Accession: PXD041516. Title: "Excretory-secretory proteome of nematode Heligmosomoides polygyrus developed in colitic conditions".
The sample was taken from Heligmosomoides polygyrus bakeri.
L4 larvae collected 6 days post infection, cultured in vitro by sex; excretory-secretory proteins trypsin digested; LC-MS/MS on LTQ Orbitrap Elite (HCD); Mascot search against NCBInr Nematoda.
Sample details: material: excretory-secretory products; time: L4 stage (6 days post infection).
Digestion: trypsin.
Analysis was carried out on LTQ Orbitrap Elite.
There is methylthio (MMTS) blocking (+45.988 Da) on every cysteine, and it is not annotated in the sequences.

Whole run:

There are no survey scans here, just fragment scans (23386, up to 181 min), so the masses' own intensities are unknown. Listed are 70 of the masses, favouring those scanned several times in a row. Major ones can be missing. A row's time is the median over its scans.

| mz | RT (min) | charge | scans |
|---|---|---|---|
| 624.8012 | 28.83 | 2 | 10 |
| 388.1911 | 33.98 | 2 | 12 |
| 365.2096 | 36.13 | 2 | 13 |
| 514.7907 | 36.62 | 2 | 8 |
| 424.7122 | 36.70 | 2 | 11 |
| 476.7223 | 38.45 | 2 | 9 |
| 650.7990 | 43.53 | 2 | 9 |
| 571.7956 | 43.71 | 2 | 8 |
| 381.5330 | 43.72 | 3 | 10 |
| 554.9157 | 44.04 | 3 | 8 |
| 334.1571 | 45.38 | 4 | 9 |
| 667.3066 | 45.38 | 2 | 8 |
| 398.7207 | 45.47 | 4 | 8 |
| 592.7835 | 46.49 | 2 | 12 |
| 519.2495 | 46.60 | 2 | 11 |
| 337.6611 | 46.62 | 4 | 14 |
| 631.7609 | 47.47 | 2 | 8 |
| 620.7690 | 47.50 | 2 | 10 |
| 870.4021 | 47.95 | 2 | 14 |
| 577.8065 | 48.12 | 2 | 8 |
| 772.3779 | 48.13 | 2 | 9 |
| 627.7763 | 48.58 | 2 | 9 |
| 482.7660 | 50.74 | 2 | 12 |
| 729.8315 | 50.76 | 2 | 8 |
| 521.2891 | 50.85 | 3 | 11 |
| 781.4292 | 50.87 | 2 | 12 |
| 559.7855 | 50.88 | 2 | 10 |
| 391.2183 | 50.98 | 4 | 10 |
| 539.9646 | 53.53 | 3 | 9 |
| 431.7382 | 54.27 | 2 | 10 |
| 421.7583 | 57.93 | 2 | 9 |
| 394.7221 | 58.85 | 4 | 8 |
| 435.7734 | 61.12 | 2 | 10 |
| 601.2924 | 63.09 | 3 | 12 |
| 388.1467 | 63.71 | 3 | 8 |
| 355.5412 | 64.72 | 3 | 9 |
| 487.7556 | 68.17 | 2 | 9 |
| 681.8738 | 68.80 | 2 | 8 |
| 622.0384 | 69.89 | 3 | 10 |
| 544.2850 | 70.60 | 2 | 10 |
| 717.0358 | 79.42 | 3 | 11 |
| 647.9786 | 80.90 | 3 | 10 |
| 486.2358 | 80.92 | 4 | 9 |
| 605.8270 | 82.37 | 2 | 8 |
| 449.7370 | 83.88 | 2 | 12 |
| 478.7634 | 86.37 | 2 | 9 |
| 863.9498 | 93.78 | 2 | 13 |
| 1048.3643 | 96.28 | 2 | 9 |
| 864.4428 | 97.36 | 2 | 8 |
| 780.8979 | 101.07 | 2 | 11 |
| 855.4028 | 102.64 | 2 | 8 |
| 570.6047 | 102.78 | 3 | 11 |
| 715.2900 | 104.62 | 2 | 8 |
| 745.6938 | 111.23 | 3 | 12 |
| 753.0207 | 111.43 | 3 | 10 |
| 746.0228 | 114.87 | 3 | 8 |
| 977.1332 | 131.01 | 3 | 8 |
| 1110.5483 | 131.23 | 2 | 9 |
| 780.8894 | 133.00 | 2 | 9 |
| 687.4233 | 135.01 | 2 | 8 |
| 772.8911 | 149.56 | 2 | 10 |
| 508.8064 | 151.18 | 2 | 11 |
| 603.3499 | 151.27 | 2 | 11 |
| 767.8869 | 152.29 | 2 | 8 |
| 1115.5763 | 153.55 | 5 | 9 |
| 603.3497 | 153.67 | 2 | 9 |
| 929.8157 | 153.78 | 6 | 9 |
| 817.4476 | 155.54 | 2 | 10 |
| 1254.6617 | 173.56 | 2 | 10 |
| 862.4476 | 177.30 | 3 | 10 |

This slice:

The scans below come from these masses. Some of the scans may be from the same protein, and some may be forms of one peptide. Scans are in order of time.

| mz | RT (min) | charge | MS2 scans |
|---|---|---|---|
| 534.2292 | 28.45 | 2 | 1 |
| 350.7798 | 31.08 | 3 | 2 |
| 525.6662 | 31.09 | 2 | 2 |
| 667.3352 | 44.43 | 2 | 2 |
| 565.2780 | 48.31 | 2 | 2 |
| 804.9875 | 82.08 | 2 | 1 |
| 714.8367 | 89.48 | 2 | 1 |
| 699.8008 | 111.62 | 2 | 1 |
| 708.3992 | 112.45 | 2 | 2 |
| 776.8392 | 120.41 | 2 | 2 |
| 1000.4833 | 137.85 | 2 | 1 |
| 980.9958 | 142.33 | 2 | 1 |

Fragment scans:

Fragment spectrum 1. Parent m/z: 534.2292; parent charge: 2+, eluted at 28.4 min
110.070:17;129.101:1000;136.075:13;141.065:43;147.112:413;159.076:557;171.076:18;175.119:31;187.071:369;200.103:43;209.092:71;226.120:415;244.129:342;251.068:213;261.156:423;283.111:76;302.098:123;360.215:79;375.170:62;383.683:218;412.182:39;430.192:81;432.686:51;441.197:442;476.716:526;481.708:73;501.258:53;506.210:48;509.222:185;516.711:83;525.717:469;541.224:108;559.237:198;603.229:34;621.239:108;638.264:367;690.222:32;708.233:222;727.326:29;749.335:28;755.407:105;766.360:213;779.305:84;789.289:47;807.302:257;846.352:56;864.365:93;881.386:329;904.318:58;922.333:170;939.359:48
Proposed peptide: DADKECVNK - very strong
Protein: DB domain-containing protein (HPBE_LOCUS10981, A0A183FSN8)
Peak assignments:
129.101: y1-H2O
159.076: a2
476.716: y8^2+
525.717: p-NH3^2+
441.197: y7^2+
261.156: y2
147.112: y1
187.071: b2
638.264: y5
244.129: y2-NH3
881.386: y7
807.302: b7
708.233: b6
383.683: y6^2+
766.360: y6
559.237: b5
509.222: y4
302.098: b3
541.224: b5-H2O
621.239: y5-NH3
864.365: y7-NH3
779.305: a7
430.192: b4
375.170: y6-NH3^2+
904.318: b8-NH3
432.686: y7-NH3^2+
506.210: internal KECV
789.289: b7-H2O
412.182: b4-H2O
690.222: b6-H2O
749.335: y6-NH3

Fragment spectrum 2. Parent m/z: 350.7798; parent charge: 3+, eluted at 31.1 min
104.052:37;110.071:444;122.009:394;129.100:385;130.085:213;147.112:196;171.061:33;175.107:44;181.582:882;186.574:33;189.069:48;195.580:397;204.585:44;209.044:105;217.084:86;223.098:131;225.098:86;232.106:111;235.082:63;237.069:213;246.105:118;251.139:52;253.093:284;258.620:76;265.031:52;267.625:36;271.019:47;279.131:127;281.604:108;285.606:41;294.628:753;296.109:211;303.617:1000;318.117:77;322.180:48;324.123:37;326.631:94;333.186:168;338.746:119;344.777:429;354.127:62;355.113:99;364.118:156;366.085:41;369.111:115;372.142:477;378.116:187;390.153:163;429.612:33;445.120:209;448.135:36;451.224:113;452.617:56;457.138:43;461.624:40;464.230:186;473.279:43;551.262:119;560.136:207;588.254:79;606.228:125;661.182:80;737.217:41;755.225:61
Proposed peptide: HDHTDCCK - very strong
Protein: DB domain-containing protein (HPBE_LOCUS10981, A0A183FSN8)
Peak assignments:
303.617: b5^2+
372.142: b3-H2O
110.071: imm H
344.777: p-H2O^3+
195.580: b3^2+
253.093: b2
130.085: y1-NH3
296.109: y2
560.136: y4
147.112: y1
378.116: b6^2+
390.153: b3
606.228: b5
246.105: b4^2+
369.111: b6-H2O^2+
217.084: internal TD
225.098: a2
661.182: y5
235.082: b2-H2O
755.225: b6
452.617: b7^2+
265.031: internal DC
457.138: y7^2+
737.217: b6-H2O
448.135: y7-H2O^2+
186.574: b3-H2O^2+

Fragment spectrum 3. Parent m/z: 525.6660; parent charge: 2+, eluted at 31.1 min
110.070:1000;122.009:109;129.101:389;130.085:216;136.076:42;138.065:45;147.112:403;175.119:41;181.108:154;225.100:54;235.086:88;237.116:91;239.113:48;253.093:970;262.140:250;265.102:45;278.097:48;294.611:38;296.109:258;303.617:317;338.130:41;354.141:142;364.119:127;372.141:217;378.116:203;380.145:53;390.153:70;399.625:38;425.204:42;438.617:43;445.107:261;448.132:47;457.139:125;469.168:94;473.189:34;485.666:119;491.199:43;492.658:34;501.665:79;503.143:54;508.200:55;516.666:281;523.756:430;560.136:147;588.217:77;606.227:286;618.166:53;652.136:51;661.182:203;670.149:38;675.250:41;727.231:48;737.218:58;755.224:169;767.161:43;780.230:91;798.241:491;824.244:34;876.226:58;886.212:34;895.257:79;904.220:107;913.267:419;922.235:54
Same neutral mass as scan 2, in a different charge state and at about the same time. Shared peaks include that scan's b5^2+, b6, b6^2+, y1, y2, y4, y5 and y7^2+.
Proposed peptide: HDHTDCCK - very strong
Protein: DB domain-containing protein (HPBE_LOCUS10981, A0A183FSN8)
Peak assignments:
110.070: imm H
253.093: b2
798.241: y6
913.267: y7
147.112: y1
129.101: y1-H2O
303.617: b5^2+
606.227: b5
516.666: p-H2O^2+
445.107: y3
296.109: y2
372.141: b3-H2O
130.085: y1-NH3
378.116: b6^2+
661.182: y5
755.224: b6
560.136: y4
354.141: internal DHT
457.139: y7^2+
904.220: b7
469.168: internal DHTD
780.230: y6-H2O
895.257: y7-H2O
588.217: b5-H2O
390.153: b3
876.226: a7
737.218: b6-H2O
225.100: a2
278.097: y2-H2O
239.113: internal HT
727.231: a6
448.132: y7-H2O^2+
491.199: b4
294.611: b5-H2O^2+
399.625: y6^2+
473.189: b4-H2O
886.212: b7-H2O

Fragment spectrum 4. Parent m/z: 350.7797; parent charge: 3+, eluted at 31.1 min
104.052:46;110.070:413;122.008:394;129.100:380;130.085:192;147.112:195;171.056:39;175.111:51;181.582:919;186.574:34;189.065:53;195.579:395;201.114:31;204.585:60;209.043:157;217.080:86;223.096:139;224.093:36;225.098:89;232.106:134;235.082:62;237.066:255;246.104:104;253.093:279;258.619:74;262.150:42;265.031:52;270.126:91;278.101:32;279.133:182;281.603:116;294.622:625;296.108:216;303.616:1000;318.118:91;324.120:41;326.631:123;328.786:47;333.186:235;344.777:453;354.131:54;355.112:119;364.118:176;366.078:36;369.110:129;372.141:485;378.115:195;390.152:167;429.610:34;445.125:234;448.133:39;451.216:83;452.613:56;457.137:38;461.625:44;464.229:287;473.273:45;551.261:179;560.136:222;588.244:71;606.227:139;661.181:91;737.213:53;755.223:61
Same neutral mass as scan 3, in a different charge state and at about the same time. Shared peaks include scan 3's b5^2+, b6, b6^2+, y1, y2, y4, y5 and y7^2+.
Proposed peptide: HDHTDCCK - very strong
Protein: DB domain-containing protein (HPBE_LOCUS10981, A0A183FSN8)
Peak assignments:
303.616: b5^2+
372.141: b3-H2O
344.777: p-H2O^3+
110.070: imm H
195.579: b3^2+
253.093: b2
560.136: y4
296.108: y2
147.112: y1
378.115: b6^2+
130.085: y1-NH3
390.152: b3
606.227: b5
369.110: b6-H2O^2+
246.104: b4^2+
661.181: y5
225.098: a2
217.080: internal TD
235.082: b2-H2O
755.223: b6
452.613: b7^2+
737.213: b6-H2O
265.031: internal DC
448.133: y7-H2O^2+
457.137: y7^2+
366.078: internal TDC
186.574: b3-H2O^2+
278.101: y2-H2O

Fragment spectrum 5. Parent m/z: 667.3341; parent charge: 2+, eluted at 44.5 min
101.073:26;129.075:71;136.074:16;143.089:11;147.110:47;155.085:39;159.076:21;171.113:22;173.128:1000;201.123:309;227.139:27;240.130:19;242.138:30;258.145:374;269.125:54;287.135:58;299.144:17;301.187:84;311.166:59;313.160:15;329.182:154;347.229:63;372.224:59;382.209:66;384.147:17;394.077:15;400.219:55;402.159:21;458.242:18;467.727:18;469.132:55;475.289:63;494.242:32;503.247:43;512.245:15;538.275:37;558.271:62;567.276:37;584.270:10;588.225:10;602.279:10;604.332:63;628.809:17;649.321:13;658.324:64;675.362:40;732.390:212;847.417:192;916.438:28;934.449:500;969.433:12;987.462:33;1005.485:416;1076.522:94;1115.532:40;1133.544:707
Proposed peptide: SIGAASDGAEQSLK - very strong
Protein: Proteasome subunit alpha type (HPBE_LOCUS24314, A0A183GNP5)
Peak assignments:
173.128: a2
1133.544: y12
934.449: y9
1005.485: y10
258.145: b3
201.123: b2
732.390: y7
847.417: y8
329.182: b4
1076.522: y11
301.187: a4
382.209: b5-H2O
658.324: p-H2O^2+
347.229: y3
475.289: y4
604.332: y5
558.271: y12-H2O^2+
372.224: a5
287.135: internal GAAS
400.219: b5
503.247: y10^2+
675.362: y6
1115.532: y12-H2O
567.276: y12^2+
494.242: y10-H2O^2+
916.438: y9-H2O
171.113: internal IG
159.076: internal AS
467.727: y9^2+
969.433: b11-H2O
602.279: b7
584.270: b7-H2O

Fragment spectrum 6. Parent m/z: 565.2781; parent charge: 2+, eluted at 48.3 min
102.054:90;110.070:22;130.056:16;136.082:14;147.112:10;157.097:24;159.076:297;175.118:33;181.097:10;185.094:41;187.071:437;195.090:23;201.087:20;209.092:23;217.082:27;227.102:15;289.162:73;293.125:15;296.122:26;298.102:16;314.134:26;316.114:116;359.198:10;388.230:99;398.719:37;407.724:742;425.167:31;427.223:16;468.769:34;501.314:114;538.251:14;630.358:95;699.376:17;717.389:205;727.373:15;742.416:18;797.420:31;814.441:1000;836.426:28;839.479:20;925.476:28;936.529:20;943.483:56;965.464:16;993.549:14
Proposed peptide: unassigned

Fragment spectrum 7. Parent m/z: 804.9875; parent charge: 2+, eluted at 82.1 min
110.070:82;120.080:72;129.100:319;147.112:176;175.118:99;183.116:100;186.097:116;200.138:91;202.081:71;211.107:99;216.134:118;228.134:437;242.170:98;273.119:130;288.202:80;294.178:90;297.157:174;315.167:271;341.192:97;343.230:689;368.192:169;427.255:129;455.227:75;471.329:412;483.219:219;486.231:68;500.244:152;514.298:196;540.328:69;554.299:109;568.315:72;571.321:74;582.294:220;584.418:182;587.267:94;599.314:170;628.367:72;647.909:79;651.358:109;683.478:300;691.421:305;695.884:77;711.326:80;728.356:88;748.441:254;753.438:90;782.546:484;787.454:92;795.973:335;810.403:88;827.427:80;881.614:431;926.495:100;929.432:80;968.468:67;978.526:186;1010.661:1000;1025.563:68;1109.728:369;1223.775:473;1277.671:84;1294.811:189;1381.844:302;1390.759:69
Proposed peptide: LNSANVEVVVIKPVK - very strong
Protein: Proteasome subunit alpha type (HPBE_LOCUS24314, A0A183GNP5)
Peak assignments:
1010.661: y9
343.230: y3
782.546: y7
1223.775: y11
228.134: b2
881.614: y8
471.329: y4
1109.728: y10
795.973: p-H2O^2+
129.100: y1-H2O
691.421: y13^2+
1381.844: y13
683.478: y6
315.167: b3
748.441: y14^2+
582.294: b6-NH3
483.219: b5-NH3
1294.811: y12
584.418: y5
147.112: y1
297.157: b3-H2O
599.314: b6
368.192: b4-H2O
500.244: b5
273.119: internal NSA
427.255: internal VEVV
926.495: b9
211.107: b2-NH3
200.138: a2
810.403: b8-NH3
728.356: b7
711.326: b7-NH3
827.427: b8
647.909: y12^2+
571.321: a6
202.081: internal NS
1025.563: b10

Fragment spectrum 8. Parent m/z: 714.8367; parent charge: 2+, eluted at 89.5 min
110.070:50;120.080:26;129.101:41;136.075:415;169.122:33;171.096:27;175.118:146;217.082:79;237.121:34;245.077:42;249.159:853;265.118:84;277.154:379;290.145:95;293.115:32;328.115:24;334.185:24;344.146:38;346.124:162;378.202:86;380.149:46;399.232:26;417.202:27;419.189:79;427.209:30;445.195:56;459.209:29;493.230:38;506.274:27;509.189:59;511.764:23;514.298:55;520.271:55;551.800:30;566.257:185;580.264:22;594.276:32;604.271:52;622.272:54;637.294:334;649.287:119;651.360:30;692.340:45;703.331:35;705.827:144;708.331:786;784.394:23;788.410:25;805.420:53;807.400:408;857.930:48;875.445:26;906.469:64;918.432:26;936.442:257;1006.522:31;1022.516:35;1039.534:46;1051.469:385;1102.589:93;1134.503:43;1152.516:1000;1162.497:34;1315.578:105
Proposed peptide: LYTDEVAAFEDR - very strong
Protein: Hsp90 chaperone protein kinase-targeting subunit (HPBE_LOCUS13718, A0A183FYJ0)
Peak assignments:
1152.516: y10
249.159: a2
708.331: y6
136.075: imm Y
807.400: y7
1051.469: y9
277.154: b2
637.294: y5
936.442: y8
566.257: y4
346.124: internal TDE
175.118: y1
705.827: p-H2O^2+
649.287: y11-H2O^2+
1315.578: y11
290.145: y2
378.202: b3
265.118: internal YT
419.189: y3
217.082: internal TD
509.189: internal YTDE
445.195: internal TDEV
622.272: b5
1134.503: y10-H2O
245.077: internal DE
493.230: b4
344.146: internal DEV
703.331: b6-H2O
594.276: a5
120.080: imm F
918.432: y8-H2O
328.115: internal TDE-H2O

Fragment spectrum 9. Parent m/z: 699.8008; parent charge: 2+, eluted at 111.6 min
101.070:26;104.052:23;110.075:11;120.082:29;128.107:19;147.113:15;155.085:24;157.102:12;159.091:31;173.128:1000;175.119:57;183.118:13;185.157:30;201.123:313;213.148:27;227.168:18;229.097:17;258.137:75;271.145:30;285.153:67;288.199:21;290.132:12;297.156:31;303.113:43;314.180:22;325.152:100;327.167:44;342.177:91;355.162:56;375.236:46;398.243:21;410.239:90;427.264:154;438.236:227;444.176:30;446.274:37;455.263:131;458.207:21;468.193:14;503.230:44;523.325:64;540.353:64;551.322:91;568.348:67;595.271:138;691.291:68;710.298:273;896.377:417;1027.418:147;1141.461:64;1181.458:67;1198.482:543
Proposed peptide: TVGNMWDCASLR - very strong
Protein: DB domain-containing protein (HPBE_LOCUS10981, A0A183FSN8)
Peak assignments:
173.128: a2
1198.482: y10
896.377: y7
201.123: b2
710.298: y6
1027.418: y8
595.271: y5
691.291: p-NH3^2+
1181.458: y10-NH3
1141.461: y9
175.119: y1
355.162: b4-NH3
375.236: y3
503.230: b5
303.113: internal GNM
446.274: y4
159.091: imm W
104.052: imm M

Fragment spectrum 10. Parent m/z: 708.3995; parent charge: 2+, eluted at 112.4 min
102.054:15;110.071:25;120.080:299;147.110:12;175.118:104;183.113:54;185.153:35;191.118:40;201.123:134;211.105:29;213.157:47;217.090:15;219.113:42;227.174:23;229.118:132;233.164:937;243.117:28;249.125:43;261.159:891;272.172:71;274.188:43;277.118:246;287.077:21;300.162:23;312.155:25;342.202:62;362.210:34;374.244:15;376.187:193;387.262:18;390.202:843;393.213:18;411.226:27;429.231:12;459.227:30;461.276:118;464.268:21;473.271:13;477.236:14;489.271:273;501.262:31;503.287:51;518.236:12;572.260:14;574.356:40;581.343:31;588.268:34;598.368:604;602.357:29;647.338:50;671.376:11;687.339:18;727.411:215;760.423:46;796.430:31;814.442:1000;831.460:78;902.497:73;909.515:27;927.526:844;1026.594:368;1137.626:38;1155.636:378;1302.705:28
Proposed peptide: LFEVLSEPNLVR - very strong
Protein: Aha1_N domain-containing protein (HPBE_LOCUS21579, A0A183GGI3)
Peak assignments:
814.442: y7
233.164: a2
261.159: b2
927.526: y8
390.202: b3
598.368: y5
1155.636: y10
1026.594: y9
120.080: imm F
489.271: b4
277.118: internal FE
727.411: y6
376.187: internal FEV
201.123: internal LS
229.118: internal EV
461.276: a4
175.118: y1
342.202: internal EVL
183.113: internal LS-H2O
249.125: internal FE-CO
274.188: y2
574.356: a5
1137.626: y10-H2O
362.210: a3
581.343: y5-NH3
796.430: y7-H2O
602.357: b5
1302.705: y11
909.515: y8-H2O
464.268: y8^2+
102.054: imm E
671.376: b6-H2O

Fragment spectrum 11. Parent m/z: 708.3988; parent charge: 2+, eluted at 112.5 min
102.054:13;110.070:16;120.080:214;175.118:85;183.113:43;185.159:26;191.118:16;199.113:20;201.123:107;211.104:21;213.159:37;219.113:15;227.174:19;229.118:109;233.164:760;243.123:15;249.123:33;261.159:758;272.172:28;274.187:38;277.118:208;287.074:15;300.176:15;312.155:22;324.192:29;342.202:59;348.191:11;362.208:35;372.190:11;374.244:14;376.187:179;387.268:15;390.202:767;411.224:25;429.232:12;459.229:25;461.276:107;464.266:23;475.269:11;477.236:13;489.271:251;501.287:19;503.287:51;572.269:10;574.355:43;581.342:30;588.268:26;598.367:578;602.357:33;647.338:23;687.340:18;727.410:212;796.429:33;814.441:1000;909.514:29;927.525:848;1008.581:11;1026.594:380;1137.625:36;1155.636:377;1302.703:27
Same precursor as scan 10 and at about the same time. Shared peaks include scan 10's y5, y6, y7, y8, y8^2+, y9, y10 and y11.
Proposed peptide: LFEVLSEPNLVR - very strong
Protein: Aha1_N domain-containing protein (HPBE_LOCUS21579, A0A183GGI3)
Peak assignments:
814.441: y7
927.525: y8
390.202: b3
233.164: a2
261.159: b2
598.367: y5
1026.594: y9
1155.636: y10
489.271: b4
120.080: imm F
727.410: y6
277.118: internal FE
376.187: internal FEV
229.118: internal EV
461.276: a4
201.123: internal LS
175.118: y1
342.202: internal EVL
574.355: a5
183.113: internal LS-H2O
274.187: y2
213.159: internal VL
1137.625: y10-H2O
362.208: a3
249.123: internal FE-CO
796.429: y7-H2O
602.357: b5
581.342: y5-NH3
324.192: internal EVL-H2O
909.514: y8-H2O
1302.703: y11
464.266: y8^2+
387.268: y3
102.054: imm E
429.232: internal EVLS
372.190: b3-H2O
1008.581: y9-H2O

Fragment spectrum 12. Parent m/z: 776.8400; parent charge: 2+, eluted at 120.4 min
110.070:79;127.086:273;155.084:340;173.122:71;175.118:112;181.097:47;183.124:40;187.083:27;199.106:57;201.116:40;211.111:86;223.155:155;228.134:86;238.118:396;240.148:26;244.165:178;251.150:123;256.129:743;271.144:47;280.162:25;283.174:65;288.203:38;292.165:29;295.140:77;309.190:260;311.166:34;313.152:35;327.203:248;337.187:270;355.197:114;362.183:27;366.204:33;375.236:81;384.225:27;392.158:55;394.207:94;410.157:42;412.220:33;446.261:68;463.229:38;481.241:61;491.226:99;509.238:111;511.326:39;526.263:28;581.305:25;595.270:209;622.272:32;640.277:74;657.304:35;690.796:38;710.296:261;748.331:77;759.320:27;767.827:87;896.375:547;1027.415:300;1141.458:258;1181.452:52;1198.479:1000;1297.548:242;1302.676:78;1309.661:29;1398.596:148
Compared with scan 9, this peptide measures about 154.08 Da heavier. The peaks in common include that scan's y1, y3, y5, y6, y7, y8, y9 and y10. Moved by the same mass: scan 9's b2 to 355.197 (b4 here), b5 to 657.304 (b7 here).
Proposed peptide: GPTVGNMWDCASLR - very strong
Protein: DB domain-containing protein (HPBE_LOCUS10981, A0A183FSN8)
Peak assignments:
1198.479: y10
256.129: b3
896.375: y7
238.118: b3-H2O
155.084: b2
1027.415: y8
127.086: a2
337.187: b4-H2O
710.296: y6
1141.458: y9
327.203: a4
1297.548: y11
595.270: y5
1398.596: y12
355.197: b4
175.118: y1
509.238: b6-NH3
394.207: b5-H2O
767.827: p-H2O^2+
228.134: a3
375.236: y3
748.331: y13^2+
640.277: b7-NH3
199.106: internal PT
1181.452: y10-NH3
181.097: internal PT-H2O
690.796: y12-H2O^2+
288.203: y2
657.304: b7
412.220: b5
526.263: b6
384.225: a5

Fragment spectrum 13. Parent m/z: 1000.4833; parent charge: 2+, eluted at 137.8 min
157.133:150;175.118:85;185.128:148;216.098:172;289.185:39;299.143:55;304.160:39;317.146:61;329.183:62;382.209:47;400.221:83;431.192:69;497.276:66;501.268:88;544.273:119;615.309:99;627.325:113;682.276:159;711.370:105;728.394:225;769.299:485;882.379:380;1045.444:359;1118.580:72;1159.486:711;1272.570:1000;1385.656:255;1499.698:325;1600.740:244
Proposed peptide: AISQTNILNYLSTCQER - very strong
Protein: DB domain-containing protein (HPBE_LOCUS10981, A0A183FSN8)
Peak assignments:
1272.570: y10
1159.486: y9
769.299: y6
882.379: y7
1045.444: y8
1499.698: y12
1385.656: y11
1600.740: y13
728.394: b7
216.098: internal SQ
157.133: a2
185.128: b2
711.370: b7-NH3
615.309: b6
501.268: b5
175.118: y1
400.221: b4
1118.580: b10
329.183: internal ISQ
317.146: internal SQT
382.209: b4-H2O
304.160: y2

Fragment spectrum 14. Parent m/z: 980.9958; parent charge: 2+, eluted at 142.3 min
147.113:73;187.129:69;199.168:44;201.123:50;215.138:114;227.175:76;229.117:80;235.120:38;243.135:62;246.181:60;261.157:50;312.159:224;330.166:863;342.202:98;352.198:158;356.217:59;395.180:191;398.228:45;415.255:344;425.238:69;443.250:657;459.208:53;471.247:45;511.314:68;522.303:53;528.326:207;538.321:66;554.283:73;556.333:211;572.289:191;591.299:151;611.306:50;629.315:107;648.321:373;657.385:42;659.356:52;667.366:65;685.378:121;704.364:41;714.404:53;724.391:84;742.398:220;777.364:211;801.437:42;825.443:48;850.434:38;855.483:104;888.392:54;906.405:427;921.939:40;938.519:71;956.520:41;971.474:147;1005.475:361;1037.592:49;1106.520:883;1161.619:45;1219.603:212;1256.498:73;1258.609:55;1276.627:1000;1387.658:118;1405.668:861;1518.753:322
Proposed peptide: LTDLLEGLTVEEGPVCVK - strong
Protein: Aha1_N domain-containing protein (HPBE_LOCUS21579, A0A183GGI3)
Peak assignments:
1276.627: y12
1106.520: y10
330.166: b3
1405.668: y13
443.250: b4
906.405: y8
648.321: y6
1005.475: y9
415.255: a4
1518.753: y14
312.159: b3-H2O
742.398: b7
1219.603: y11
556.333: b5
777.364: y7
395.180: y3
591.299: y5
685.378: b6
1387.658: y13-H2O
215.138: b2
855.483: b8
342.202: internal DLL
724.391: b7-H2O
229.117: internal DL
227.175: internal LL
147.113: y1
938.519: b9-H2O
425.238: b4-H2O
538.321: b5-H2O
667.366: b6-H2O
243.135: internal LE
246.181: y2
356.217: internal LLE
1258.609: y12-H2O
888.392: y8-H2O
714.404: a7
459.208: internal TVEE
201.123: internal TV
1037.592: b10-H2O
471.247: internal DLLE
657.385: a6
956.520: b9

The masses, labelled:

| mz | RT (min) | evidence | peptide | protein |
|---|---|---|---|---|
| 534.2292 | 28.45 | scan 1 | DADKECVNK | DB domain-containing protein (A0A183FSN8) |
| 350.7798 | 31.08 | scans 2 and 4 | HDHTDCCK | DB domain-containing protein (A0A183FSN8) |
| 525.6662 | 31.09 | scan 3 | HDHTDCCK | DB domain-containing protein (A0A183FSN8) |
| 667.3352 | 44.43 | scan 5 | SIGAASDGAEQSLK | Proteasome subunit alpha type (A0A183GNP5) |
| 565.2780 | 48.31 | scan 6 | unknown | - |
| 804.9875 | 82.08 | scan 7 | LNSANVEVVVIKPVK | Proteasome subunit alpha type (A0A183GNP5) |
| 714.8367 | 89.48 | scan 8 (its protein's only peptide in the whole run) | LYTDEVAAFEDR | Hsp90 chaperone protein kinase-targeting subunit (A0A183FYJ0) (rests on one peptide) |
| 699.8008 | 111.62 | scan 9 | TVGNMWDCASLR | DB domain-containing protein (A0A183FSN8) |
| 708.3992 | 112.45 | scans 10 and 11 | LFEVLSEPNLVR | Aha1_N domain-containing protein (A0A183GGI3) |
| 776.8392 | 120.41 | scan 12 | GPTVGNMWDCASLR | DB domain-containing protein (A0A183FSN8) |
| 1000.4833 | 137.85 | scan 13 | AISQTNILNYLSTCQER | DB domain-containing protein (A0A183FSN8) |
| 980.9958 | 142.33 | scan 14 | LTDLLEGLTVEEGPVCVK | Aha1_N domain-containing protein (A0A183GGI3) |

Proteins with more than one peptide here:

- Scans 1, 2, 3, 4, 9, 12 and 13: 5 peptides of DB domain-containing protein (HPBE_LOCUS10981, A0A183FSN8). These scans cover residues 34-42 and 48-86 of its 144 residues.
- Scans 5 and 7: 2 peptides of Proteasome subunit alpha type (HPBE_LOCUS24314, A0A183GNP5). These scans cover residues 168-181 and 209-223 of its 248 residues.
- Scans 10, 11 and 14: 2 peptides of Aha1_N domain-containing protein (HPBE_LOCUS21579, A0A183GGI3). These scans cover residues 40-57 and 221-232 of its 337 residues.